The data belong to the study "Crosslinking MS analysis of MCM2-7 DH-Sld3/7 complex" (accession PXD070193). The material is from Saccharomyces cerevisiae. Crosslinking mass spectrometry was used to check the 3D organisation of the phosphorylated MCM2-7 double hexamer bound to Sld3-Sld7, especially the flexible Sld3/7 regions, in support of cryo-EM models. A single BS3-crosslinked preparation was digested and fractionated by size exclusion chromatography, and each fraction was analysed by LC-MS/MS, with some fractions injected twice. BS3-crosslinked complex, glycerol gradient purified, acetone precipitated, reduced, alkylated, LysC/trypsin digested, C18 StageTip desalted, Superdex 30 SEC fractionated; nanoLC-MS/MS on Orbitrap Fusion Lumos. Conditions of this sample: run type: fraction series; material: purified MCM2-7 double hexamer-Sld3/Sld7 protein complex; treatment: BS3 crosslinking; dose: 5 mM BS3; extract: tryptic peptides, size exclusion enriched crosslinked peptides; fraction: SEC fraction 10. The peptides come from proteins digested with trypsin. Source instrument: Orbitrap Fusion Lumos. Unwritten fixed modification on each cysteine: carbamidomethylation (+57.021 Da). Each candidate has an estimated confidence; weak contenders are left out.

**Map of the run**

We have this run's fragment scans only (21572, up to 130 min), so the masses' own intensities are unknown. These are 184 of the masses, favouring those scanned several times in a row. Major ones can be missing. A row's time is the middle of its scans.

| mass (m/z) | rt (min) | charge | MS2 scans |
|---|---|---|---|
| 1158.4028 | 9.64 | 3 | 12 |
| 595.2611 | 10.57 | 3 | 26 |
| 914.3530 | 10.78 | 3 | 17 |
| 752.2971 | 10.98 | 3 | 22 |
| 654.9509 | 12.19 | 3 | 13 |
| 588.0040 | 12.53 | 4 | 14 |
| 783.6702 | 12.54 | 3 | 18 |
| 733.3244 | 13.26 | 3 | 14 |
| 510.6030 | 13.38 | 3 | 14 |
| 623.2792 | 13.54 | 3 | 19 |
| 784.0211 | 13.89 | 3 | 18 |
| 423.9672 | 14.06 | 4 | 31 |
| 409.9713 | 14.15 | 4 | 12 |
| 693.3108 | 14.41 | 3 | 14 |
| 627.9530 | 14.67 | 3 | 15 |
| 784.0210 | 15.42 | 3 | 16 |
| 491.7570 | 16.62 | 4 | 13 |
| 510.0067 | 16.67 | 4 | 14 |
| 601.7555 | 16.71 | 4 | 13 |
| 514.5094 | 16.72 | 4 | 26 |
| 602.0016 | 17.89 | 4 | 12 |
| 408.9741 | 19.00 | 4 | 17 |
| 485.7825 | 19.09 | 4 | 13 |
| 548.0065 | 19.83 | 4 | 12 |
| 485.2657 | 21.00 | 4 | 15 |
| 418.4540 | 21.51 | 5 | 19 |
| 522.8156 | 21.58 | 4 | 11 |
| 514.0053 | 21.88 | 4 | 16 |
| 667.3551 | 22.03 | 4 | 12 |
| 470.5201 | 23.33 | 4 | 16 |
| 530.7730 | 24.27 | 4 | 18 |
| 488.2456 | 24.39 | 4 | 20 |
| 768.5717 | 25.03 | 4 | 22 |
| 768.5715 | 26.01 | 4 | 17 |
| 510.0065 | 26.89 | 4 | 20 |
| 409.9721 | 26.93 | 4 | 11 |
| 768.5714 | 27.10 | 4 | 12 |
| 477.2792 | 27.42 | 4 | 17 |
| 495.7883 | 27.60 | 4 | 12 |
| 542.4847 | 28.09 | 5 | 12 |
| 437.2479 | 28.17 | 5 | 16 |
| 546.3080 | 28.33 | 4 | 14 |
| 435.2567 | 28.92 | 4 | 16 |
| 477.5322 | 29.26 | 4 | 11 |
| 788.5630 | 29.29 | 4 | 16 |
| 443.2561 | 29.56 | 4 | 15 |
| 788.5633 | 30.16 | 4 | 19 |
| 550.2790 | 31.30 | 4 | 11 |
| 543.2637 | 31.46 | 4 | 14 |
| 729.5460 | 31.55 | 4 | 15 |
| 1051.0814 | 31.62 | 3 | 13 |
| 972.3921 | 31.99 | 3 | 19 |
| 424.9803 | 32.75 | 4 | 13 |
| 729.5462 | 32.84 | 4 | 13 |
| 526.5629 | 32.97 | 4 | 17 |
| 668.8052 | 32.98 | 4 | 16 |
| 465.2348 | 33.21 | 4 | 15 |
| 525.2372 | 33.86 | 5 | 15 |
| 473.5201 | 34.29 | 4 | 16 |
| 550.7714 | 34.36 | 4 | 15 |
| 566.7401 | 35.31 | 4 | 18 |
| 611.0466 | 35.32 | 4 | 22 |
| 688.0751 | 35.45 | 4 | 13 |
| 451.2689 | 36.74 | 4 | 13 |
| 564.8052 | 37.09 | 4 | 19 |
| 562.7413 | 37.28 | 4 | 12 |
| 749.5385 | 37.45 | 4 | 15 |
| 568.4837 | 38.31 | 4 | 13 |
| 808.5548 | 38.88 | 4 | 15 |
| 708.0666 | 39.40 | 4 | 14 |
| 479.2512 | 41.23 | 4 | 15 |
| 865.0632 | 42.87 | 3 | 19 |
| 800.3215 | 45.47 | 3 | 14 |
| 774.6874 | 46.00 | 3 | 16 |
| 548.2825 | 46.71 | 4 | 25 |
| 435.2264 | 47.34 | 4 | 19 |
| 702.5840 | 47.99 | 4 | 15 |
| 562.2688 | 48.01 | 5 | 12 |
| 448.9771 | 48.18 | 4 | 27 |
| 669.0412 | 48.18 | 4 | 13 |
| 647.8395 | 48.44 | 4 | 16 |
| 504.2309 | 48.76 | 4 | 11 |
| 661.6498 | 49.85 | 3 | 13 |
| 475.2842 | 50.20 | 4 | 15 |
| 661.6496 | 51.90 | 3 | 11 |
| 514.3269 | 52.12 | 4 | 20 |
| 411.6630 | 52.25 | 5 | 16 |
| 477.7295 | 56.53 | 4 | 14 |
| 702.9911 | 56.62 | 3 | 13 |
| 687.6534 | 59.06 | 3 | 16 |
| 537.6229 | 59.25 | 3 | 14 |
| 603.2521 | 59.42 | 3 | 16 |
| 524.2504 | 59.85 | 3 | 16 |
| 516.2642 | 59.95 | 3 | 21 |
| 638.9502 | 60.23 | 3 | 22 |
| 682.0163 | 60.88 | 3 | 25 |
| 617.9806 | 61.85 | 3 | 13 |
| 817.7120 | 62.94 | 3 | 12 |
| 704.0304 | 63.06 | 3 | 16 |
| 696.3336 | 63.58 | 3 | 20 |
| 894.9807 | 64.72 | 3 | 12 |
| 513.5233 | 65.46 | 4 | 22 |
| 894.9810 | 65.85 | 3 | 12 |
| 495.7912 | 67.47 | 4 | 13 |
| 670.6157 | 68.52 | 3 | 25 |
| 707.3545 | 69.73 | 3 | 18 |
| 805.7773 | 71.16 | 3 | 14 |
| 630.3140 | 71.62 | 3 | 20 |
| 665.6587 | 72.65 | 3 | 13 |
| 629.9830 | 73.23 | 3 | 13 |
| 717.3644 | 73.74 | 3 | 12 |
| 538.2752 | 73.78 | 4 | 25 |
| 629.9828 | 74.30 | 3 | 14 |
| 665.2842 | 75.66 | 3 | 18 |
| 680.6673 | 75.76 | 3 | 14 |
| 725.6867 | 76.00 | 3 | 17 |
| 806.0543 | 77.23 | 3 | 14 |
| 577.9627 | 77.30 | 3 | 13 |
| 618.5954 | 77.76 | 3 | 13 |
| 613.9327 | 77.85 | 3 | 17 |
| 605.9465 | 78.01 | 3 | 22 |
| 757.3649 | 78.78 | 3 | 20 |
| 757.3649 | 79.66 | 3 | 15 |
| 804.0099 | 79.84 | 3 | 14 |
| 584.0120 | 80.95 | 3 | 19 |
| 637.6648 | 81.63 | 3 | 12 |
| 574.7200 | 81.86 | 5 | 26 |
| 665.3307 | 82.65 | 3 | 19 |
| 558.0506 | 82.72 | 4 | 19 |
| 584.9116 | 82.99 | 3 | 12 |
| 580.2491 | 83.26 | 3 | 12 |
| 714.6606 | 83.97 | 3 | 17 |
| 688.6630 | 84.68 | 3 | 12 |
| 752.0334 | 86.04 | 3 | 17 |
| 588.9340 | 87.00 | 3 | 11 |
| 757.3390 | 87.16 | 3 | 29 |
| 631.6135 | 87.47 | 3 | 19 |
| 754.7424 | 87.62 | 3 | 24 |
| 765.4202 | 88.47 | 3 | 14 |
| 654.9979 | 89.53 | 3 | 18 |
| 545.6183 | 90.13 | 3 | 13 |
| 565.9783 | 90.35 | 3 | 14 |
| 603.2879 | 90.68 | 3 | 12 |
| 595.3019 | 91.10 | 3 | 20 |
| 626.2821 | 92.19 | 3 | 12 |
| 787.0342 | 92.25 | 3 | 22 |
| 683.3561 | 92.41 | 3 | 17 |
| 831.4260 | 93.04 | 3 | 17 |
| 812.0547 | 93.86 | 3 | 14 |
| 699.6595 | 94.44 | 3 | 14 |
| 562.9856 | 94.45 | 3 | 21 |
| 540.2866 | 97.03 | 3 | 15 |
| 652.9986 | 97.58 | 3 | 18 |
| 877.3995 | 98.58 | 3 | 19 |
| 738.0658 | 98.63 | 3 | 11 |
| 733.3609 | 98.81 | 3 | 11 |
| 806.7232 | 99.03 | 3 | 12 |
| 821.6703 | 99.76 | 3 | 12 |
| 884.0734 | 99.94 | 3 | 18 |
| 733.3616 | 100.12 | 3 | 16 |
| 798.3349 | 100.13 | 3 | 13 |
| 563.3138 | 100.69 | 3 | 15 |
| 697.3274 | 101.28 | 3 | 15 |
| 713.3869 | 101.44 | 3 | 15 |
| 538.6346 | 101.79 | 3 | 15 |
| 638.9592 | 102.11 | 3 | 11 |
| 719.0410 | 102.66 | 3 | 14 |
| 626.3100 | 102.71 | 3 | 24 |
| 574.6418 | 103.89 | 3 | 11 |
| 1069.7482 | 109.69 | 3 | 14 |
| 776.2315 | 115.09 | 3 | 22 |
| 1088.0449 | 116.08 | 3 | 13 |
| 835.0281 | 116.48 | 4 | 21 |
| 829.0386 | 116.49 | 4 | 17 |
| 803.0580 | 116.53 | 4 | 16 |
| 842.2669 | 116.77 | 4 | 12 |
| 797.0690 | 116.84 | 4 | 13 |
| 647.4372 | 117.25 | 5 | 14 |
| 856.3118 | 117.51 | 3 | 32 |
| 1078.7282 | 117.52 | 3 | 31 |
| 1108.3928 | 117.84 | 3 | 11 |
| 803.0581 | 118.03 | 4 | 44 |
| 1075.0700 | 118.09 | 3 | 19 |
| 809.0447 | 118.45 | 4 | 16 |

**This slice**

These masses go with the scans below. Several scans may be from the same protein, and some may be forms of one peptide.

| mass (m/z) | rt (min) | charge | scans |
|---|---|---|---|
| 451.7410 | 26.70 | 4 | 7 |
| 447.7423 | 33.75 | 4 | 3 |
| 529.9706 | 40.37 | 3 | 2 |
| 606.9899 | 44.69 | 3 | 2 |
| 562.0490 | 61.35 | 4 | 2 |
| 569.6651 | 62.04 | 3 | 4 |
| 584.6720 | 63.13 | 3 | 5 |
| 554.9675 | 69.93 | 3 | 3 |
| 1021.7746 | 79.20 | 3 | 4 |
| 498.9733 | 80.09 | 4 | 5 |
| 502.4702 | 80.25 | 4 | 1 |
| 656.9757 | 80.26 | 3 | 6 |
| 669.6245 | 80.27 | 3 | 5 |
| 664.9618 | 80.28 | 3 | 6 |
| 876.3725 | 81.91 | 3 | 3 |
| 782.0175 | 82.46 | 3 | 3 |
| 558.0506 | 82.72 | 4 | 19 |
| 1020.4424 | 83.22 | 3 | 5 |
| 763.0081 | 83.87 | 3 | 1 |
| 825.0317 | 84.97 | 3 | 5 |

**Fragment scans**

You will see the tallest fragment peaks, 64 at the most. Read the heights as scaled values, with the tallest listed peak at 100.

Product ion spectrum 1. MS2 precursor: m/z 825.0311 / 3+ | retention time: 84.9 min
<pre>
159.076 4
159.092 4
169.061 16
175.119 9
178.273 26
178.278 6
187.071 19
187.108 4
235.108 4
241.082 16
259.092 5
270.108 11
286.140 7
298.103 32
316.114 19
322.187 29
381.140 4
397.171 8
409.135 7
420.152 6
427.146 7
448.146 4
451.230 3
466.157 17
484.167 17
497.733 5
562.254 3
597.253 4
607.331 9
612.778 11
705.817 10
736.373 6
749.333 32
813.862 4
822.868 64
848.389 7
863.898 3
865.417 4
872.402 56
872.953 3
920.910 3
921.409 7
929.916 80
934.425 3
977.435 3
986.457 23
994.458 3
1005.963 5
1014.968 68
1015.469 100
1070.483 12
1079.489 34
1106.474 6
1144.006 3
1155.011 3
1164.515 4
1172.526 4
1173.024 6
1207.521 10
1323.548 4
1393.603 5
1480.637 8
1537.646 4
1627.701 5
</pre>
Best candidate: EGEEGLDVFSWTEEEEREFR - 99%
Identified fragments: 159.08 [a2], 159.09 [Imm-W], 169.06 [b2-H2O], 175.12 [y1], 187.07 [b2], 235.11 [int. FS], 241.08 [int. EE-H2O], 259.09 [int. EE], 286.14 [int. GLD], 298.10 [b3-H2O], 316.11 [b3], 322.19 [y2], 427.15 [b4-H2O], 451.23 [y3], 484.17 [b5-H2O], 497.73 [y7++], 562.25 [y8++], 597.25 [b6-H2O], 607.33 [y4], 612.78 [y9++], 705.82 [y10++], 736.37 [y5], 749.33 [y11++], 813.86 [y12-H2O++], 822.87 [y12++], 848.39 [y6-NH3], 865.42 [y6], 872.40 [y13++], 920.91 [y14-H2O++], 921.41 [y14-NH3++], 929.92 [y14++], 977.44 [y7-NH3], 986.46 [y15++], 994.46 [y7], 1005.96 [y16-H2O++], 1014.97 [y16++], 1015.47 [y16++ 13C], 1070.48 [y17-H2O++], 1079.49 [y17++], 1106.47 [y8-NH3], 1144.01 [y18++], 1172.53 [y19++], 1173.02 [y19++ 13C], 1207.52 [y9-NH3], 1393.60 [y10-NH3], 1480.64 [y11-NH3], 1627.70 [y12-NH3]

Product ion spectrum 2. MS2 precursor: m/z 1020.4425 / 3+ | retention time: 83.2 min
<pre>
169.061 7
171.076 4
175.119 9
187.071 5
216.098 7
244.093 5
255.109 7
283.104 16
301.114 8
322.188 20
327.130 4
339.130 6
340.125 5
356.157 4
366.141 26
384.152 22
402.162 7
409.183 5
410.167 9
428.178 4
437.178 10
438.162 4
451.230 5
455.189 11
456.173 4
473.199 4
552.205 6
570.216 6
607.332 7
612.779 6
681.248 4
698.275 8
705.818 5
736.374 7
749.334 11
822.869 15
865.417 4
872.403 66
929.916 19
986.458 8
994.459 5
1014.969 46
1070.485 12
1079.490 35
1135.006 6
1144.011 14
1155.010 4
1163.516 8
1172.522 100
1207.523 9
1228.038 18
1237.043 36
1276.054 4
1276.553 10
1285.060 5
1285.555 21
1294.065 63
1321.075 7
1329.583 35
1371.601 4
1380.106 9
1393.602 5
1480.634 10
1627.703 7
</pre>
Compared with scan 1, this peptide measures about 586.23 Da heavier. The peaks in common include that scan's y12++, y13++, y14++, y15++, y16++, y17++, y18++ and y19++.
Best candidate: EGNTANEGEEGLDVFSWTEEEEREFR - 99%
Identified fragments: 169.06 [b2-H2O], 175.12 [y1], 187.07 [b2], 216.10 [int. NT], 244.09 [int. NE], 283.10 [b3-H2O], 301.11 [b3], 322.19 [y2], 384.15 [b4-H2O], 402.16 [b4], 451.23 [y3], 455.19 [b5-H2O], 456.17 [b5-NH3], 473.20 [b5], 570.22 [b6-NH3], 607.33 [y4], 612.78 [y9++], 698.28 [b7-H2O], 705.82 [y10++], 736.37 [y5], 749.33 [y11++], 822.87 [y12++], 865.42 [y6], 872.40 [y13++], 929.92 [y14++], 986.46 [y15++], 994.46 [y7], 1014.97 [y16++], 1070.49 [y17-H2O++], 1079.49 [y17++], 1135.01 [y18-H2O++], 1144.01 [y18++], 1163.52 [y19-H2O++], 1172.52 [y19++], 1207.52 [y9-NH3], 1228.04 [y20-H2O++], 1237.04 [y20++], 1285.06 [y21-H2O++], 1285.56 [y21-NH3++], 1294.07 [y21++], 1321.08 [y22-NH3++], 1329.58 [y22++], 1371.60 [y23-NH3++], 1380.11 [y23++], 1393.60 [y10-NH3], 1480.63 [y11-NH3], 1627.70 [y12-NH3]

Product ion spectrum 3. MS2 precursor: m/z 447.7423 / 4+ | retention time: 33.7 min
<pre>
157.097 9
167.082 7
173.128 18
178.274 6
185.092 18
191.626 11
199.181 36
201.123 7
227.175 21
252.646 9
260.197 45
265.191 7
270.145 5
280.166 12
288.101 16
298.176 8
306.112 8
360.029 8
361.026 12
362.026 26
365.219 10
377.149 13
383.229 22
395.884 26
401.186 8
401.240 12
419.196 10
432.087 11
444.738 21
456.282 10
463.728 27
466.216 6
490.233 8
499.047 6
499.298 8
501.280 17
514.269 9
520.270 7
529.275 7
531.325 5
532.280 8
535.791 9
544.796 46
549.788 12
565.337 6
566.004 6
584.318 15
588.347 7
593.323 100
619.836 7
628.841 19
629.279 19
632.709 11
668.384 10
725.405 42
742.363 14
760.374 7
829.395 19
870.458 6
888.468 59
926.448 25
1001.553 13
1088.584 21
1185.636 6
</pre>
Best candidate: IISSMAPSIYGHRDIK - 99%
Identified fragments: 157.10 [int. PS-CO], 167.08 [int. PS-H2O], 173.13 [int. IS-CO], 185.09 [int. PS], 199.18 [a2], 201.12 [int. IS], 227.18 [b2], 260.20 [y2], 280.17 [int. PSI-H2O], 288.10 [int. SSM-H2O], 298.18 [int. PSI], 306.11 [int. SSM], 377.15 [int. SSMA], 383.23 [b4-H2O], 395.88 [y10+++], 401.24 [b4], 419.20 [int. ISSM], 444.74 [y7++], 466.22 [int. GHRD], 501.28 [y8++], 514.27 [b5-H2O], 531.33 [y4], 532.28 [b5], 535.79 [y9-H2O++], 544.80 [y9++], 584.32 [y10-H2O++], 593.32 [y10++], 619.84 [y11-H2O++], 628.84 [y11++], 668.38 [y5], 725.41 [y6], 870.46 [y7-H2O], 888.47 [y7], 1001.55 [y8], 1088.58 [y9], 1185.64 [y10]

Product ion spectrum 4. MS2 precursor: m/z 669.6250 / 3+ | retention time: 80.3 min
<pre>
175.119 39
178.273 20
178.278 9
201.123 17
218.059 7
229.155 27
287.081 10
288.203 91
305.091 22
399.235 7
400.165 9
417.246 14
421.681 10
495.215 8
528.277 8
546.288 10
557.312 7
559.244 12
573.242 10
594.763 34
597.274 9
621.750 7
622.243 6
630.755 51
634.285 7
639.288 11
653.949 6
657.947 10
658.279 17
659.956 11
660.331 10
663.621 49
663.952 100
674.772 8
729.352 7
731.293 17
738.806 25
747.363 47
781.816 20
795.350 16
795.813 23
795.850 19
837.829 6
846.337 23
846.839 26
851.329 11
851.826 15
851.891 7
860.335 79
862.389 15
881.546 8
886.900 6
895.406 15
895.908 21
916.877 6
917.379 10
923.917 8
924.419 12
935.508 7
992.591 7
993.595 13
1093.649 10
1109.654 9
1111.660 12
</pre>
Best candidate: CGSILGPFFQDSNEEIR and a calcium ion in place of two protons (+37.947 Da), position not fixed by the fragments - 90%
Identified fragments: 175.12 [y1], 201.12 [int. SI], 218.06 [b2], 287.08 [b3-H2O], 288.20 [y2], 305.09 [b3], 399.24 [y3-H2O], 400.17 [b4-H2O], 417.25 [y3], 528.28 [y4-H2O], 546.29 [y4], 597.27 [y15+++], 660.33 [y5], 663.62 [p-H2O+++], 663.95 [p-NH3+++], 729.35 [y6-H2O], 738.81 [y12++], 747.36 [y6], 795.35 [y13++], 795.85 [y13++ 13C], 851.89 [y14++], 886.90 [y15-NH3++], 895.41 [y15++], 895.91 [y15++ 13C], 923.92 [y16++], 924.42 [y16++ 13C]

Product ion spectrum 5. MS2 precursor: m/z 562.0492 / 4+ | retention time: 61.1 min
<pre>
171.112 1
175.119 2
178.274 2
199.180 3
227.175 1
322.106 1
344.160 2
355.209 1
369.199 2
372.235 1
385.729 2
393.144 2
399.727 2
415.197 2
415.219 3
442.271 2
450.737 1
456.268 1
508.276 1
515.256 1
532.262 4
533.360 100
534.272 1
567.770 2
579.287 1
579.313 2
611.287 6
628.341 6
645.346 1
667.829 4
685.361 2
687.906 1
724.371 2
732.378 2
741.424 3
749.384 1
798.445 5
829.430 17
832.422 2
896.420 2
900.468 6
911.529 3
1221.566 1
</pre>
Best candidate: DRGIIDKIISSM(+15.99)APSIYGHR - 99%
Identified fragments: 175.12 [y1], 322.11 [int. SSM(+15.99)], 369.20 [y3], 393.14 [int. SSM(+15.99)A], 399.73 [b7++], 415.22 [y7++], 450.74 [y8++], 456.27 [b8++], 532.26 [y4], 567.77 [y10++], 579.29 [y11-CH4SO++], 611.29 [y11++], 645.35 [y5], 667.83 [y12++], 724.37 [y13++], 732.38 [y6], 798.45 [b7], 829.43 [y7], 900.47 [y8], 911.53 [b8], 1221.57 [y11]

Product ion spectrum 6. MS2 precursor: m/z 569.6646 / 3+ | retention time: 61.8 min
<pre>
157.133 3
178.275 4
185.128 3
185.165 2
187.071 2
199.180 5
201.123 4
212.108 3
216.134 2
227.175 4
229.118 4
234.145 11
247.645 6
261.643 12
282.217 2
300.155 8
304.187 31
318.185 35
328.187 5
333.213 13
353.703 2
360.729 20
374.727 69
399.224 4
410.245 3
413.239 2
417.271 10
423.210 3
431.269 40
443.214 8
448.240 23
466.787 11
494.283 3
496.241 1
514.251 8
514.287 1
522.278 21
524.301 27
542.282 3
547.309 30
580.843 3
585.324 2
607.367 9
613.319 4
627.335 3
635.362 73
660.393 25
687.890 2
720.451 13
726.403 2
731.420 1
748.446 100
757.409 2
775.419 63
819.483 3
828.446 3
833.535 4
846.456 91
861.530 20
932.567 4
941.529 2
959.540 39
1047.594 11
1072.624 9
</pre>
Best candidate: HREVILLADLVDVSK - 99%
Identified fragments: 157.13 [int. LA-CO], 185.13 [int. LA], 187.07 [int. AD], 199.18 [int. IL-CO], 201.12 [int. EV-CO], 212.11 [b3++], 216.13 [y2-H2O], 227.18 [int. IL], 229.12 [int. EV], 234.15 [y2], 261.64 [b4++], 300.16 [int. LAD], 318.19 [b5++], 328.19 [int. DLV], 333.21 [y3], 374.73 [b6++], 399.22 [int. ADLV], 413.24 [int. LLAD], 423.21 [b3], 431.27 [b7++], 443.21 [int. DLVD], 448.24 [y4], 466.79 [b8++], 494.28 [a4], 522.28 [b4], 524.30 [b9++], 547.31 [y5], 580.84 [b10++], 607.37 [a5], 635.36 [b5], 660.39 [y6], 687.89 [b12++], 720.45 [a6], 731.42 [b6-NH3], 748.45 [b6], 757.41 [y7-H2O], 775.42 [y7], 828.45 [y8-H2O], 833.54 [a7], 846.46 [y8], 861.53 [b7], 932.57 [b8], 941.53 [y9-H2O], 959.54 [y9], 1047.59 [b9], 1072.62 [y10]

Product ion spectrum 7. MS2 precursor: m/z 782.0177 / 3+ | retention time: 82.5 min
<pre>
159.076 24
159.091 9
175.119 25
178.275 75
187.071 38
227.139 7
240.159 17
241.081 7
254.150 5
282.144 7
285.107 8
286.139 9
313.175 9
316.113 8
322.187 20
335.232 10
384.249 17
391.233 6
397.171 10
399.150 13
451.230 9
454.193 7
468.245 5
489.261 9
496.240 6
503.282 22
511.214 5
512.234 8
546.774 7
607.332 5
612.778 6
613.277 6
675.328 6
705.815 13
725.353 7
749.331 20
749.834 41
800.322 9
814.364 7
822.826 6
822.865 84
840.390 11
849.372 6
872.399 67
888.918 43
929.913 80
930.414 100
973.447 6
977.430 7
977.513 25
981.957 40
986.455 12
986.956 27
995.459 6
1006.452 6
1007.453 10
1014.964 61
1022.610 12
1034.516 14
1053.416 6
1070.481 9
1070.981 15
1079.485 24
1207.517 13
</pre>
Relative to scan 1, the neutral mass is about 129.04 Da lighter. Shared peaks include scan 1's y10++, y11++, y12++, y13++, y14++, y15++, y16++ and y17++. Shifted by that mass: scan 1's b3 to 187.07 (b2 here).
Best candidate: GEEGLDVFSWTEEEEREFR - 99%
Identified fragments: 159.08 [a2], 159.09 [Imm-W], 175.12 [y1], 187.07 [b2], 286.14 [int. GLD], 316.11 [b3], 322.19 [y2], 451.23 [y3], 607.33 [y4], 612.78 [y9++], 613.28 [y9++ 13C], 705.82 [y10++], 749.33 [y11++], 822.87 [y12++], 872.40 [y13++], 929.91 [y14++], 930.41 [y14++ 13C], 977.43 [y7-NH3], 986.46 [y15++], 986.96 [y15++ 13C], 1006.45 [y16-NH3++], 1014.96 [y16++], 1070.48 [y17-H2O++], 1070.98 [y17-NH3++], 1079.49 [y17++], 1207.52 [y9-NH3]

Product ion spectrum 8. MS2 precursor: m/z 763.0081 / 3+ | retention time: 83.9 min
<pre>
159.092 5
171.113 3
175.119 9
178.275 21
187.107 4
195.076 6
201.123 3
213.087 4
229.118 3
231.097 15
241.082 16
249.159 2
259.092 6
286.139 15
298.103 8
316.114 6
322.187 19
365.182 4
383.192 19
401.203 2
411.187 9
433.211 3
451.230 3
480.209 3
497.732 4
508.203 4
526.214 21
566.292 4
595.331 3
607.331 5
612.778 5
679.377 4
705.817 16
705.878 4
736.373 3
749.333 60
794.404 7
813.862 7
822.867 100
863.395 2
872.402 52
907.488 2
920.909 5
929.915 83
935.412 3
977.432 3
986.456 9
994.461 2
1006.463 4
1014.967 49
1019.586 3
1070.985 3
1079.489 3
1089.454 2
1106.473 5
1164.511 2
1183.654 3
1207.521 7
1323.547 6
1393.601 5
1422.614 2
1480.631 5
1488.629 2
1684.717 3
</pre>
Relative to scan 7, this peptide measures about 57.03 Da lighter. The peaks in common include scan 7's y10++, y11++, y12++, y13++, y14++, y15++, y16++ and y17++. Shifted by that mass: scan 7's b3 to 259.09 (b2 here).
Best candidate: EEGLDVFSWTEEEEREFR - 99%
Identified fragments: 159.09 [Imm-W], 171.11 [int. GL], 175.12 [y1], 201.12 [int. LD-CO], 229.12 [int. LD], 231.10 [a2], 241.08 [b2-H2O], 259.09 [b2], 286.14 [int. GLD], 298.10 [b3-H2O], 316.11 [b3], 322.19 [y2], 411.19 [b4-H2O], 433.21 [y6++], 451.23 [y3], 497.73 [y7++], 526.21 [b5-H2O], 607.33 [y4], 612.78 [y9++], 705.82 [y10++], 736.37 [y5], 749.33 [y11++], 813.86 [y12-H2O++], 822.87 [y12++], 863.40 [y13-H2O++], 872.40 [y13++], 920.91 [y14-H2O++], 929.92 [y14++], 977.43 [y7-NH3], 986.46 [y15++], 994.46 [y7], 1006.46 [y16-NH3++], 1014.97 [y16++], 1070.99 [y17-NH3++], 1079.49 [y17++], 1106.47 [y8-NH3], 1164.51 [b10], 1207.52 [y9-NH3], 1393.60 [y10-NH3], 1422.61 [b12], 1480.63 [y11-NH3]

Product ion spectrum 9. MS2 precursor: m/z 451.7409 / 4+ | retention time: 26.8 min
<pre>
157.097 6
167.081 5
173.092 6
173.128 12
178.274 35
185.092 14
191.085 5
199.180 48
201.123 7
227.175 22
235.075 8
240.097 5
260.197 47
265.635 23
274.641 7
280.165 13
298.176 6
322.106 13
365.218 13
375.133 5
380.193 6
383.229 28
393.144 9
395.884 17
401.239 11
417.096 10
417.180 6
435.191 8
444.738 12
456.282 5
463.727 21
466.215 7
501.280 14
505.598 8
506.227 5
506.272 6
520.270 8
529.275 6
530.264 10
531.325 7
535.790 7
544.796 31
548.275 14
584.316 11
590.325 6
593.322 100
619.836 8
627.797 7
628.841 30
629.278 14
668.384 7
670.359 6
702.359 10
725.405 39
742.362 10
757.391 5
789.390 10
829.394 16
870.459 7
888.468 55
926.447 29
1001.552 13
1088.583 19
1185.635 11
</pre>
Compared with scan 3, the neutral mass is about 15.99 Da heavier. Shared peaks include that scan's y8, y8++, y9, y9++, y10, y10++, y10+++ and y11++. Moved by the same mass: that scan's b5 to 548.28.
Best candidate: IISSM(+15.99)APSIYGHRDIK - 99%
Identified fragments: 157.10 [int. PS-CO], 167.08 [int. PS-H2O], 173.13 [int. IS-CO], 185.09 [int. PS], 199.18 [a2], 201.12 [int. IS], 227.18 [b2], 235.08 [int. SM(+15.99)], 260.20 [y2], 280.17 [int. PSI-H2O], 298.18 [int. PSI], 322.11 [int. SSM(+15.99)], 383.23 [b4-H2O], 393.14 [int. SSM(+15.99)A], 395.88 [y10+++], 401.24 [b4], 435.19 [int. ISSM(+15.99)], 444.74 [y7++], 466.22 [int. GHRD], 501.28 [y8++], 530.26 [b5-H2O], 531.33 [y4], 535.79 [y9-H2O++], 544.80 [y9++], 548.28 [b5], 584.32 [y10-H2O++], 593.32 [y10++], 619.84 [y11-H2O++], 628.84 [y11++], 668.38 [y5], 670.36 [y12-CH4SO++], 702.36 [y12++], 725.41 [y6], 757.39 [y14-CH4SO++], 789.39 [y14++], 870.46 [y7-H2O], 888.47 [y7], 1001.55 [y8], 1088.58 [y9], 1185.64 [y10]

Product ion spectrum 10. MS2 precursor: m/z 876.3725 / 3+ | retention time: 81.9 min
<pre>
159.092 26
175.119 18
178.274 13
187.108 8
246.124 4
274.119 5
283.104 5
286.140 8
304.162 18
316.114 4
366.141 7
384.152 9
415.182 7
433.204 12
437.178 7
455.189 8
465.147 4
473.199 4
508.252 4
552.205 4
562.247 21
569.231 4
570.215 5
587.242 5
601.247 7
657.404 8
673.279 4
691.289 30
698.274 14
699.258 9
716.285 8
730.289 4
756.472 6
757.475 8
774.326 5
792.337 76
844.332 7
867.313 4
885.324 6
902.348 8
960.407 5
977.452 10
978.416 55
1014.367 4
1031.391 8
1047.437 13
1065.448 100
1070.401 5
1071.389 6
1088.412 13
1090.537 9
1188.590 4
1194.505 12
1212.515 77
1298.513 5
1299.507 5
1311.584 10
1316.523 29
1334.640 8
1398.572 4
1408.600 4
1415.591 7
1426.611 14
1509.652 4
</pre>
Against scan 2, this peptide measures about 432.21 Da lighter. Recurring here: that scan's b5 and y1. Shifted by that mass: scan 2's y5 to 304.16 (y2 here), y6 to 433.20 (y3 here), y7 to 562.25 (y4 here).
Best candidate: EGNTANEGEEGLDVFSWTEEEER - 99%
Identified fragments: 159.09 [Imm-W], 175.12 [y1], 246.12 [int. SW-CO], 274.12 [int. SW], 283.10 [b3-H2O], 286.14 [int. GLD], 304.16 [y2], 316.11 [int. EGE], 384.15 [b4-H2O], 415.18 [int. EGLD], 433.20 [y3], 455.19 [b5-H2O], 473.20 [b5], 562.25 [y4], 569.23 [b6-H2O], 570.22 [b6-NH3], 587.24 [b6], 673.28 [y5-H2O], 691.29 [y5], 698.27 [b7-H2O], 699.26 [b7-NH3], 716.29 [b7], 774.33 [y6-H2O], 792.34 [y6], 885.32 [b9-NH3], 902.35 [b9], 960.41 [y7-H2O], 978.42 [y7], 1014.37 [b10-NH3], 1031.39 [b10], 1047.44 [y8-H2O], 1065.45 [y8], 1070.40 [b11-H2O], 1071.39 [b11-NH3], 1088.41 [b11], 1194.51 [y9-H2O], 1212.52 [y9], 1298.51 [b13-H2O], 1299.51 [b13-NH3], 1311.58 [y10], 1316.52 [b13], 1398.57 [b14-NH3], 1408.60 [y11-H2O], 1415.59 [b14], 1426.61 [y11]

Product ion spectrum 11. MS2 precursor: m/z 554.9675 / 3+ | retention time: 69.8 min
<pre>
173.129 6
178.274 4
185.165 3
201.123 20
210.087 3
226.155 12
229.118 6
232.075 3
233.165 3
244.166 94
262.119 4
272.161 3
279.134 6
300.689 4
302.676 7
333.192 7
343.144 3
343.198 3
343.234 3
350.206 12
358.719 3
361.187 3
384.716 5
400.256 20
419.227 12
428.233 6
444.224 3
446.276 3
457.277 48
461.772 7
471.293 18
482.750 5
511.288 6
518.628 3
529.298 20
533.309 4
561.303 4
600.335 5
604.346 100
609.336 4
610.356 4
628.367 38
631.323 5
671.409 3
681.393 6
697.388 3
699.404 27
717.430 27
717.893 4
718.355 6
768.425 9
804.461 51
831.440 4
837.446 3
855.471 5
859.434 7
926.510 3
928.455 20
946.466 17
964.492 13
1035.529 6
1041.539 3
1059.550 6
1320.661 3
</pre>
Best candidate: DIKTAVACSLFGGVPK - 99%
Identified fragments: 201.12 [a2], 226.16 [y2-H2O], 229.12 [b2], 232.08 [int. AC], 244.17 [y2], 262.12 [int. FGG], 272.16 [int. TAV], 302.68 [y6++], 343.20 [int. TAVA], 343.23 [y3], 350.21 [b7++], 361.19 [int. FGGV], 400.26 [y4], 457.28 [y5], 482.75 [y9++], 511.29 [b5-H2O], 529.30 [b5], 604.35 [y6], 610.36 [b6-H2O], 628.37 [b6], 671.41 [a7], 681.39 [b7-H2O], 699.40 [b7], 717.43 [y7], 717.89 [y14++], 804.46 [y8], 831.44 [a8], 859.43 [b8], 928.46 [b9-H2O], 946.47 [b9], 964.49 [y9], 1035.53 [y10], 1041.54 [b10-H2O], 1059.55 [b10], 1320.66 [b13]

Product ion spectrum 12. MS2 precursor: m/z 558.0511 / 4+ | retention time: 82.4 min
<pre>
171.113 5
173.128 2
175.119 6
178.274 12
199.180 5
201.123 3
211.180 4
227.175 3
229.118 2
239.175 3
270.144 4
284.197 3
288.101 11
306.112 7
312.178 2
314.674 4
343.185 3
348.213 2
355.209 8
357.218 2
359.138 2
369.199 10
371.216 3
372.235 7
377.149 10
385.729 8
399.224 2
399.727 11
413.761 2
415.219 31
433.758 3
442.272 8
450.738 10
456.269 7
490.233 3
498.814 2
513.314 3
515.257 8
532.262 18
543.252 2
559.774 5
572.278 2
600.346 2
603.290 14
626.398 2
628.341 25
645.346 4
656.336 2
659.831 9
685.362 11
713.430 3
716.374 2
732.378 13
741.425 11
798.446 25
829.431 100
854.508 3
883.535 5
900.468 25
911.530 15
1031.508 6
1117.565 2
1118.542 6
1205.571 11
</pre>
Relative to scan 5, the neutral mass is about 15.99 Da lighter. The peaks in common include that scan's y3, y4, y5, y6, y7, y7++, y8 and y8++. Shifted by that mass, divided by the ion's charge: scan 5's y10++ to 559.77, y11 to 1205.57, y11++ to 603.29, y12++ to 659.83, y13++ to 716.37.
Best candidate: DRGIIDKIISSMAPSIYGHR - 99%
Identified fragments: 171.11 [int. GI], 173.13 [int. IS-CO], 175.12 [y1], 199.18 [int. II-CO], 201.12 [int. IS], 227.18 [int. II], 229.12 [int. ID], 284.20 [int. GII], 288.10 [int. SSM-H2O], 306.11 [int. SSM], 312.18 [y2], 369.20 [y3], 371.22 [b10+++], 377.15 [int. SSMA], 399.22 [int. GIID], 399.73 [b7++], 415.22 [y7++], 450.74 [y8++], 456.27 [b8++], 532.26 [y4], 559.77 [y10++], 603.29 [y11++], 645.35 [y5], 659.83 [y12++], 716.37 [y13++], 732.38 [y6], 798.45 [b7], 829.43 [y7], 883.54 [a8], 900.47 [y8], 911.53 [b8], 1031.51 [y9], 1118.54 [y10], 1205.57 [y11]

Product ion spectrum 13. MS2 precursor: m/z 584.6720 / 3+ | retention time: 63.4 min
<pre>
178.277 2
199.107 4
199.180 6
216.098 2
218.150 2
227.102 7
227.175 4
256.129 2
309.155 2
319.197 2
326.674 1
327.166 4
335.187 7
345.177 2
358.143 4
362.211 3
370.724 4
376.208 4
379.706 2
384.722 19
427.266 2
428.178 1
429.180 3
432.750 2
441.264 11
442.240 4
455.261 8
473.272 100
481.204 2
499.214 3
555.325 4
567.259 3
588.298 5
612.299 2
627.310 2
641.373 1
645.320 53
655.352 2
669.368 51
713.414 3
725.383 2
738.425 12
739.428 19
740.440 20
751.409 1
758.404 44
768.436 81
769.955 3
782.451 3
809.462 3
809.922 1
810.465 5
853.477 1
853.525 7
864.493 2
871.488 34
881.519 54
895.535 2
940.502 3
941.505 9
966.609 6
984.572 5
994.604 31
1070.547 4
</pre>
Best candidate: LRGDINVLLLGDPGTAK - 50%; else IRGDINVLLLGDPGTAK - 50%
Leucine and isoleucine cannot be told apart here.
Identified fragments for the first candidate: 199.18 [int. LL-CO], 218.15 [y2], 227.18 [int. LL], 256.13 [int. PGT], 319.20 [y3], 326.67 [b6-NH3++], 327.17 [int. PGTA], 335.19 [b6++], 376.21 [b7-NH3++], 379.71 [y8++], 384.72 [b7++], 432.75 [b8-NH3++], 441.26 [b8++], 442.24 [b4], 455.26 [y5-H2O], 473.27 [y5], 555.33 [b5], 588.30 [y6], 627.31 [y7-H2O], 641.37 [a6], 645.32 [y7], 669.37 [b6], 740.44 [a7], 751.41 [b7-NH3], 758.40 [y8], 768.44 [b7], 853.48 [y9-H2O], 853.53 [a8], 864.49 [b8-NH3], 871.49 [y9], 881.52 [b8], 966.61 [a9], 984.57 [y10], 994.60 [b9]

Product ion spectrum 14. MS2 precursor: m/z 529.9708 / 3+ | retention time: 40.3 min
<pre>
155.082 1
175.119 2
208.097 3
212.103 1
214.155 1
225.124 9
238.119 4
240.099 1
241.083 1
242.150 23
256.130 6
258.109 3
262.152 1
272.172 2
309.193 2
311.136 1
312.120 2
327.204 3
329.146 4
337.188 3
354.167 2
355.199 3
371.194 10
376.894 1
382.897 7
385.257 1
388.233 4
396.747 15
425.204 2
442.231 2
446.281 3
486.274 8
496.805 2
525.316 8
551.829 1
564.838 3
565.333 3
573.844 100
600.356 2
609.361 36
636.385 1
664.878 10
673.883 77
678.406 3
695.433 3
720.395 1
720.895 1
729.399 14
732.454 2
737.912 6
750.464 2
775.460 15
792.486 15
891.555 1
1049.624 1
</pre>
Best candidate: LQEAPGTVPPGRLPR - 99%
Identified fragments: 155.08 [int. PG], 175.12 [y1], 214.16 [a2], 225.12 [b2-NH3], 238.12 [int. PGT-H2O], 240.10 [int. QE-H2O], 242.15 [b2], 256.13 [int. PGT], 258.11 [int. QE], 272.17 [y2], 311.14 [int. QEA-H2O], 329.15 [int. QEA], 354.17 [b3-NH3], 355.20 [int. PGTV], 371.19 [b3], 385.26 [y3], 388.23 [y7-NH3++], 396.75 [y7++], 425.20 [b4-NH3], 442.23 [b4], 446.28 [y8++], 496.81 [y9++], 525.32 [y10++], 564.84 [y11-H2O++], 565.33 [y11-NH3++], 573.84 [y11++], 600.36 [y12-H2O++], 609.36 [y12++], 664.88 [y13-H2O++], 673.88 [y13++], 678.41 [y6-NH3], 695.43 [y6], 729.40 [y14-NH3++], 737.91 [y14++], 775.46 [y7-NH3], 792.49 [y7], 891.56 [y8], 1049.62 [y10]

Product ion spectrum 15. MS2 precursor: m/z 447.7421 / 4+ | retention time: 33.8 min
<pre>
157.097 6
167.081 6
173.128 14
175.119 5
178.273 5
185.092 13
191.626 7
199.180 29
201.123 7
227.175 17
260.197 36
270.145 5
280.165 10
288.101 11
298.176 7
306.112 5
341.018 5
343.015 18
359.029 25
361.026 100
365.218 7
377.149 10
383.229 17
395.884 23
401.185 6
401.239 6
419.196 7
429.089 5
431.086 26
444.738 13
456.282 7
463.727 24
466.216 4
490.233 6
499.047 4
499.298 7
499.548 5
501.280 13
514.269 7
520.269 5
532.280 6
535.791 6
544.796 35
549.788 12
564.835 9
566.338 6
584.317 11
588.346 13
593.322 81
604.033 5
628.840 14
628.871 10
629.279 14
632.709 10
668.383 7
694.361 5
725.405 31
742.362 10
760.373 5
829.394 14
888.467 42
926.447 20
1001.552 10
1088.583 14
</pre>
Same precursor as scan 3 and at about the same time. Shared peaks include that scan's y7++, y8, y8++, y9, y9++, y10++, y10+++ and y11++.
Best candidate: IISSMAPSIYGHRDIK - 99%
Identified fragments: 157.10 [int. PS-CO], 167.08 [int. PS-H2O], 173.13 [int. IS-CO], 185.09 [int. PS], 199.18 [a2], 201.12 [int. IS], 227.18 [b2], 260.20 [y2], 280.17 [int. PSI-H2O], 288.10 [int. SSM-H2O], 298.18 [int. PSI], 306.11 [int. SSM], 377.15 [int. SSMA], 383.23 [b4-H2O], 395.88 [y10+++], 401.24 [b4], 419.20 [int. ISSM], 444.74 [y7++], 466.22 [int. GHRD], 501.28 [y8++], 514.27 [b5-H2O], 532.28 [b5], 535.79 [y9-H2O++], 544.80 [y9++], 584.32 [y10-H2O++], 593.32 [y10++], 628.84 [y11++], 668.38 [y5], 694.36 [y12++], 725.41 [y6], 888.47 [y7], 1001.55 [y8], 1088.58 [y9]

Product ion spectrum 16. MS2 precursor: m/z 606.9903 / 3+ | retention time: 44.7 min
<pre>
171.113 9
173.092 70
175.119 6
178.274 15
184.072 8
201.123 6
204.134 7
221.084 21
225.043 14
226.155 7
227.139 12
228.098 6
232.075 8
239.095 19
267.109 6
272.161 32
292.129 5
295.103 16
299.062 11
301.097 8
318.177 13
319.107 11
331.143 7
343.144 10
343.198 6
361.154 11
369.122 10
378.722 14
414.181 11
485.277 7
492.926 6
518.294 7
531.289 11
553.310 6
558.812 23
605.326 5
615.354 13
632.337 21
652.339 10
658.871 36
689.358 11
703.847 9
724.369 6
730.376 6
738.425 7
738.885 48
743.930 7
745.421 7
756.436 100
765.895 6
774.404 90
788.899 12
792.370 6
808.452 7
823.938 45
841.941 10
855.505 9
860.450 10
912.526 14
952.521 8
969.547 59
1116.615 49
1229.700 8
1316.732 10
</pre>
Best candidate: TAVACSLFGGVPKNVNGK - 99%
Identified fragments: 171.11 [int. AV], 173.09 [b2], 201.12 [int. SL], 204.13 [y2], 226.16 [int. PK], 232.08 [int. AC], 272.16 [b3], 301.10 [int. ACS-H2O], 318.18 [y3], 319.11 [int. ACS], 331.14 [int. VAC], 343.14 [int. CSL-H2O], 343.20 [b4], 361.15 [int. CSL], 378.72 [y7++], 485.28 [y10++], 531.29 [y5], 553.31 [int. PKNVN], 558.81 [y11++], 615.35 [y12++], 658.87 [y13++], 730.38 [y14-NH3++], 738.89 [y14++], 756.44 [y7], 765.90 [y15-NH3++], 774.40 [y15++], 823.94 [y16++], 855.51 [y8], 912.53 [y9], 952.52 [y10-NH3], 969.55 [y10], 1116.62 [y11], 1229.70 [y12], 1316.73 [y13]

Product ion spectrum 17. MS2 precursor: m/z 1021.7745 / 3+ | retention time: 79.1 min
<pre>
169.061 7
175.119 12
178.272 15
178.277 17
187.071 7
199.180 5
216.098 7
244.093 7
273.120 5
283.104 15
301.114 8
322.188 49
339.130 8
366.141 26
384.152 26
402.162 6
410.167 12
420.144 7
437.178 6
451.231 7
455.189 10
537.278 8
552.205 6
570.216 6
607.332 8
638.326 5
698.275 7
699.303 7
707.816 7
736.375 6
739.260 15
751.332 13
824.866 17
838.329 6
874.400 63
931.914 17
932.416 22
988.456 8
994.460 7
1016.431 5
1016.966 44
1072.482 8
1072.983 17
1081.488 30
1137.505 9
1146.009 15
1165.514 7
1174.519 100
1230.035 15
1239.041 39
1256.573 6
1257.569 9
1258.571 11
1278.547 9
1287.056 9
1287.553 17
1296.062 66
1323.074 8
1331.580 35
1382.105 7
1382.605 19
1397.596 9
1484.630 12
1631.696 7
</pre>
Relative to scan 2, this peptide measures about 4.00 Da heavier. The peaks in common include that scan's b3, b4, y1, y2, y3, y4, y5 and y7. Shifted by that mass, divided by the ion's charge: scan 2's y10++ to 707.82, y11++ to 751.33, y12++ to 824.87, y13++ to 874.40, y14++ to 931.91.
Best candidate: EGNTANEGEEGLDVFSW(+3.99)TEEEEREFR - 85%
Identified fragments: 169.06 [b2-H2O], 175.12 [y1], 187.07 [b2], 216.10 [int. NT], 244.09 [int. NE], 273.12 [a3], 283.10 [b3-H2O], 301.11 [b3], 322.19 [y2], 384.15 [b4-H2O], 402.16 [b4], 451.23 [y3], 455.19 [b5-H2O], 570.22 [b6-NH3], 607.33 [y4], 698.28 [b7-H2O], 699.30 [y10-NH3++], 707.82 [y10++], 736.38 [y5], 751.33 [y11++], 824.87 [y12++], 874.40 [y13++], 931.91 [y14++], 932.42 [y14++ 13C], 988.46 [y15++], 994.46 [y7], 1016.97 [y16++], 1072.48 [y17-H2O++], 1072.98 [y17-NH3++], 1081.49 [y17++], 1137.51 [y18-NH3++], 1146.01 [y18++], 1165.51 [y19-H2O++], 1174.52 [y19++], 1230.04 [y20-H2O++], 1239.04 [y20++], 1287.06 [y21-H2O++], 1287.55 [y21-NH3++], 1296.06 [y21++], 1323.07 [y22-NH3++], 1331.58 [y22++], 1382.11 [y23++], 1382.61 [y23++ 13C], 1484.63 [y11-NH3], 1631.70 [b16-H2O]

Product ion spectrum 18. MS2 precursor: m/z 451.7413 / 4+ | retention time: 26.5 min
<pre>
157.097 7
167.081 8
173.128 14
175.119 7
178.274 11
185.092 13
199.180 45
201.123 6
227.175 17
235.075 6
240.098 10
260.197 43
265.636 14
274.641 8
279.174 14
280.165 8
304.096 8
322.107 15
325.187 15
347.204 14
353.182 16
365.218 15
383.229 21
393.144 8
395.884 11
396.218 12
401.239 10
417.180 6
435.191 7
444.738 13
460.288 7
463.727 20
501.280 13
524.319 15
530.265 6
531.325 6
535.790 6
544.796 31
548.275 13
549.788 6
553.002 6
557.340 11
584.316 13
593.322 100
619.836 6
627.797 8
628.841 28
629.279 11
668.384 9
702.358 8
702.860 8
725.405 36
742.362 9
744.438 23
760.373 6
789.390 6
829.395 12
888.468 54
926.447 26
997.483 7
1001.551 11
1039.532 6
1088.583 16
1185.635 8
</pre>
The same precursor as scan 9 and at about the same time. The peaks in common include scan 9's y9, y9++, y10, y10++, y10+++, y11++, y12++ and y14++.
Best candidate: IISSM(+15.99)APSIYGHRDIK - 99%
Identified fragments: 157.10 [int. PS-CO], 167.08 [int. PS-H2O], 173.13 [int. IS-CO], 185.09 [int. PS], 199.18 [a2], 201.12 [int. IS], 227.18 [b2], 235.08 [int. SM(+15.99)], 260.20 [y2], 304.10 [int. SSM(+15.99)-H2O], 322.11 [int. SSM(+15.99)], 383.23 [b4-H2O], 393.14 [int. SSM(+15.99)A], 395.88 [y10+++], 396.22 [y10+++ 13C], 401.24 [b4], 435.19 [int. ISSM(+15.99)], 444.74 [y7++], 501.28 [y8++], 530.27 [b5-H2O], 531.33 [y4], 535.79 [y9-H2O++], 544.80 [y9++], 548.28 [b5], 584.32 [y10-H2O++], 593.32 [y10++], 619.84 [y11-H2O++], 628.84 [y11++], 668.38 [y5], 702.36 [y12++], 702.86 [y12++ 13C], 725.41 [y6], 789.39 [y14++], 888.47 [y7], 1001.55 [y8], 1088.58 [y9], 1185.64 [y10]

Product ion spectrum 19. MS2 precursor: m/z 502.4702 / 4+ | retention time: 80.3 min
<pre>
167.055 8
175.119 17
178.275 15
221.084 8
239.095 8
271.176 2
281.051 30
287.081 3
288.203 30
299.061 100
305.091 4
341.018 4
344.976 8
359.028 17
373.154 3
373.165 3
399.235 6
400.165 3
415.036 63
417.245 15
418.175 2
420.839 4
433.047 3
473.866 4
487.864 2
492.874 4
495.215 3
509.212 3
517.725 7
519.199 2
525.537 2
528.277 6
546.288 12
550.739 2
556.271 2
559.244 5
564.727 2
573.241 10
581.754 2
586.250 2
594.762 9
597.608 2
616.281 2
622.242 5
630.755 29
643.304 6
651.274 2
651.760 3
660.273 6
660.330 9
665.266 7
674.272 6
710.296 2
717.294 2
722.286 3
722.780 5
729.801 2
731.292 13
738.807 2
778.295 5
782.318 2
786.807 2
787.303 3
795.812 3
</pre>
The same neutral mass as scan 4, at another charge and at about the same time. The peaks in common include that scan's b3, y1, y2, y3, y4, y5 and y12++.
Best candidate: CGSILGPFFQDSNEEIR, carrying a calcium ion in place of two protons (+37.947 Da) at an undetermined site - 90%
Identified fragments: 175.12 [y1], 271.18 [y2-NH3], 287.08 [b3-H2O], 288.20 [y2], 305.09 [b3], 399.24 [y3-H2O], 400.17 [b4-H2O], 417.25 [y3], 418.18 [b4], 528.28 [y4-H2O], 546.29 [y4], 643.30 [y5-NH3], 660.33 [y5], 710.30 [y11++], 729.80 [y12-H2O++], 738.81 [y12++]

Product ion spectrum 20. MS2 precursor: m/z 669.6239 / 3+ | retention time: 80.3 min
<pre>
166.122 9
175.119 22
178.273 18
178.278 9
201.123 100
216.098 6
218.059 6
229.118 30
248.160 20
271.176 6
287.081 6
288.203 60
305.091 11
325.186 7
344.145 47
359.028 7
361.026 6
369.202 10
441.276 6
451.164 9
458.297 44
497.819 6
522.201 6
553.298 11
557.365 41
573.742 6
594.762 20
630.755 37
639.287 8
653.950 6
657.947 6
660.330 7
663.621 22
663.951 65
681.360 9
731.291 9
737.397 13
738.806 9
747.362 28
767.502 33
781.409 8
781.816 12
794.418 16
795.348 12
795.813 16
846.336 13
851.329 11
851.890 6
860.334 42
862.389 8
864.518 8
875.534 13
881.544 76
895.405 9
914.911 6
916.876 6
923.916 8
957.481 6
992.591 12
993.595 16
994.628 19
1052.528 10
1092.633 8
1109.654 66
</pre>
Same neutral mass as scan 19, in a different charge state and at about the same time. Shared peaks include that scan's b3, y1, y2, y5 and y12++.
Best candidate: CGSILGPFFQDSNEEIR + a calcium ion in place of two protons (+37.947 Da) (site open) - 90%
Identified fragments: 175.12 [y1], 218.06 [b2], 271.18 [y2-NH3], 287.08 [b3-H2O], 288.20 [y2], 305.09 [b3], 660.33 [y5], 663.62 [p-H2O+++], 663.95 [p-NH3+++], 738.81 [y12++], 747.36 [y6], 795.35 [y13++], 851.89 [y14++], 895.41 [y15++], 914.91 [y16-H2O++], 923.92 [y16++]

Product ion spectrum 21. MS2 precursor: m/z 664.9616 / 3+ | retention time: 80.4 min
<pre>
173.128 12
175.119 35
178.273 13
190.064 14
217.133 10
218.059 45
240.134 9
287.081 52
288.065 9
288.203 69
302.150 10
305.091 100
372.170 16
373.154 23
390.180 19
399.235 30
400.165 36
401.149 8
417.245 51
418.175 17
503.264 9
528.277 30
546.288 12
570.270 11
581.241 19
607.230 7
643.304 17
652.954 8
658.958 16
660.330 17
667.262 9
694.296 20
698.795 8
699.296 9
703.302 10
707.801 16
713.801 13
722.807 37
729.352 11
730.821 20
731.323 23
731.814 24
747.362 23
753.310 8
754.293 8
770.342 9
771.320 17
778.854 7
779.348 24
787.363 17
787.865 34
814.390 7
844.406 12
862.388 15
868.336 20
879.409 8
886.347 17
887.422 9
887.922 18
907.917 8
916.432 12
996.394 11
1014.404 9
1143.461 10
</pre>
Against scan 20, the neutral mass is about 13.99 Da lighter. Recurring here: scan 20's b2, b3, y1, y2, y5 and y6. Moved by the same mass, divided by the ion's charge: scan 20's y12++ to 731.81.
Best candidate: CGSILGPFFQDSNEEIR plus an aluminium ion in place of three protons (+23.958 Da), site not determined - 90%
Identified fragments: 175.12 [y1], 190.06 [a2], 218.06 [b2], 287.08 [b3-H2O], 288.20 [y2], 302.15 [int. GPF], 305.09 [b3], 390.18 [a4], 399.24 [y3-H2O], 400.17 [b4-H2O], 417.25 [y3], 418.18 [b4], 528.28 [y4-H2O], 546.29 [y4], 570.27 [b6-H2O], 581.24 [y9++], 643.30 [y5-NH3], 658.96 [p-H2O+++], 660.33 [y5], 694.30 [y11-H2O++], 703.30 [y11++], 722.81 [y12-H2O++], 729.35 [y6-H2O], 731.81 [y12++], 747.36 [y6], 779.35 [y13-H2O++], 814.39 [b8-H2O], 868.34 [y7-H2O], 879.41 [y15-H2O++], 886.35 [y7], 907.92 [y16-H2O++], 996.39 [y8-H2O], 1014.40 [y8], 1143.46 [y9-H2O]

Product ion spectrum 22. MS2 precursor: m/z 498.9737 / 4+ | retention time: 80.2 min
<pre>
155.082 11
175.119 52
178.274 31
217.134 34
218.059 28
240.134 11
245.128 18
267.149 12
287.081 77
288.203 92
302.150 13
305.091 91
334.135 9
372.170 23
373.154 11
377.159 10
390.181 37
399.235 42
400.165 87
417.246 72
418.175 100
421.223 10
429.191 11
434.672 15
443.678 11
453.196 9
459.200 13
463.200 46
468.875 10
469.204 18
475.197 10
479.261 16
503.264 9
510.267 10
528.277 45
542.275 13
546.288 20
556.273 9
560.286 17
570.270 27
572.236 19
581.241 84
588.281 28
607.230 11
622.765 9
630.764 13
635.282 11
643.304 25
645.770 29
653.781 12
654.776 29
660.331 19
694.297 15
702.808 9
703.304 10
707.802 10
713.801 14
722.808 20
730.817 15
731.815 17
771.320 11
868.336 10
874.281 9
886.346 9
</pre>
The same neutral mass as scan 21, at another charge and at about the same time. The peaks in common include that scan's y2, y3, y4, y5, y7, y9++, y11++ and y12++.
Best candidate: CGSILGPFFQDSNEEIR, carrying an aluminium ion in place of three protons (+23.958 Da) at an undetermined site - 90%
Identified fragments: 155.08 [int. GP], 175.12 [y1], 217.13 [int. PF-CO], 218.06 [b2], 245.13 [int. PF], 287.08 [b3-H2O], 288.20 [y2], 302.15 [int. GPF], 305.09 [b3], 390.18 [a4], 399.24 [y3-H2O], 400.17 [b4-H2O], 417.25 [y3], 418.18 [b4], 434.67 [y7-H2O++], 443.68 [y7++], 528.28 [y4-H2O], 546.29 [y4], 560.29 [a6], 570.27 [b6-H2O], 572.24 [y9-H2O++], 581.24 [y9++], 588.28 [b6], 643.30 [y5-NH3], 645.77 [y10-H2O++], 654.78 [y10++], 660.33 [y5], 694.30 [y11-H2O++], 703.30 [y11++], 722.81 [y12-H2O++], 731.82 [y12++], 868.34 [y7-H2O], 886.35 [y7]

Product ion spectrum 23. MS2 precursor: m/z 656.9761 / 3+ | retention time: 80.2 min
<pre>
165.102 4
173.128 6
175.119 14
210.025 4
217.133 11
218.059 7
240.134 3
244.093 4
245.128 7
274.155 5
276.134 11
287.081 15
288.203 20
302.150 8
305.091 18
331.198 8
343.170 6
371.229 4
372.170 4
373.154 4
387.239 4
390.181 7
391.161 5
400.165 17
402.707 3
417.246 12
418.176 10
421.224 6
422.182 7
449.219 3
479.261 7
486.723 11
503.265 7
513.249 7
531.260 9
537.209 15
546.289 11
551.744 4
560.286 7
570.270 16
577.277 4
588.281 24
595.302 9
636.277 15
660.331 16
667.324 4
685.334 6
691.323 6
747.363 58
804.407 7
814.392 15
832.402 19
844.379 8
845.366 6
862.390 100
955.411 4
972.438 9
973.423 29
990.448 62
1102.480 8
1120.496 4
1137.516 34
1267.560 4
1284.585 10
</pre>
Relative to scan 21, the neutral mass is about 23.96 Da lighter. Shared peaks include scan 21's b3, b4, y1, y2, y3, y4, y5 and y6. Moved by the same mass, divided by the ion's charge: scan 21's y7 to 862.39, y8 to 990.45, y11++ to 691.32.
Best candidate: CGSILGPFFQDSNEEIR - 99%
Identified fragments: 175.12 [y1], 217.13 [int. PF-CO], 218.06 [b2], 244.09 [int. QD], 245.13 [int. PF], 276.13 [int. FQ], 287.08 [b3-H2O], 288.20 [y2], 302.15 [int. GPF], 305.09 [b3], 371.23 [int. GSIL], 390.18 [a4], 391.16 [int. FQD], 400.17 [b4-H2O], 417.25 [y3], 418.18 [b4], 449.22 [int. GPFF], 486.72 [y8-H2O++], 503.27 [a5], 513.25 [b5-H2O], 531.26 [b5], 546.29 [y4], 560.29 [a6], 570.27 [b6-H2O], 588.28 [b6], 660.33 [y5], 667.32 [b7-H2O], 685.33 [b7], 691.32 [y11++], 747.36 [y6], 804.41 [a8], 814.39 [b8-H2O], 832.40 [b8], 844.38 [y7-H2O], 845.37 [y7-NH3], 862.39 [y7], 972.44 [y8-H2O], 973.42 [y8-NH3], 990.45 [y8], 1120.50 [y9-NH3], 1137.52 [y9], 1267.56 [y10-NH3], 1284.59 [y10]

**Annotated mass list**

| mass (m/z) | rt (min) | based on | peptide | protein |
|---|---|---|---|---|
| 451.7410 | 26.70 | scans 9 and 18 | IISSM(+15.99)APSIYGHRDIK | MCM2 |
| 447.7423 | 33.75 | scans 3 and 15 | IISSMAPSIYGHRDIK | MCM2 |
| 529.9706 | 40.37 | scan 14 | LQEAPGTVPPGRLPR | MCM2 |
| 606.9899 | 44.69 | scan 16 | TAVACSLFGGVPKNVNGK | MCM2 |
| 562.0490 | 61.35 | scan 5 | DRGIIDKIISSM(+15.99)APSIYGHR | MCM2 |
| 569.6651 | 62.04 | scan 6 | HREVILLADLVDVSK | MCM2 |
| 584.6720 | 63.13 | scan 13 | LRGDINVLLLGDPGTAK (I or L uncertain) | MCM2 (or a close relative) |
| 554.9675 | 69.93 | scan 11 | DIKTAVACSLFGGVPK | MCM2 |
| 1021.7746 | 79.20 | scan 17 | EGNTANEGEEGLDVFSW(+3.99)TEEEEREFR | MCM2 |
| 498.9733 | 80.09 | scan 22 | CGSILGPFFQDSNEEIR with an aluminium ion in place of three protons (+23.958 Da); the site is not settled | MCM2 |
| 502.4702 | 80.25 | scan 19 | CGSILGPFFQDSNEEIR and a calcium ion in place of two protons (+37.947 Da), position not fixed by the fragments | MCM2 |
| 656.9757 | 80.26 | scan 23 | CGSILGPFFQDSNEEIR | MCM2 |
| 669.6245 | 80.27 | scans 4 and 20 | CGSILGPFFQDSNEEIR with a calcium ion in place of two protons (+37.947 Da); the site is not settled | MCM2 |
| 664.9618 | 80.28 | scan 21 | CGSILGPFFQDSNEEIR with an aluminium ion in place of three protons (+23.958 Da) (unlocalised) | MCM2 |
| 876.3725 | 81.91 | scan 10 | EGNTANEGEEGLDVFSWTEEEER | MCM2 |
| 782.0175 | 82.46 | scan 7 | GEEGLDVFSWTEEEEREFR | MCM2 |
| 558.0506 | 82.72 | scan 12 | DRGIIDKIISSMAPSIYGHR | MCM2 |
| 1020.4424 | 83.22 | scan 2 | EGNTANEGEEGLDVFSWTEEEEREFR | MCM2 |
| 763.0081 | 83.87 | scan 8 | EEGLDVFSWTEEEEREFR | MCM2 |
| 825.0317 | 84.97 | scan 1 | EGEEGLDVFSWTEEEEREFR | MCM2 |

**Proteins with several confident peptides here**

- Scans 1, 2, 3, 4, 5, 6, 7, 8, 9, 10, 11, 12, 13, 14, 15, 16, 17, 18, 19, 20, 21, 22 and 23: 13 peptides of DNA replication licensing factor MCM2 (MCM2, P29469). These scans cover residues 344-360, 390-419, 460-485, 490-530 and 533-549 of its 868 residues. 1 of the peptides could also come from a close relative.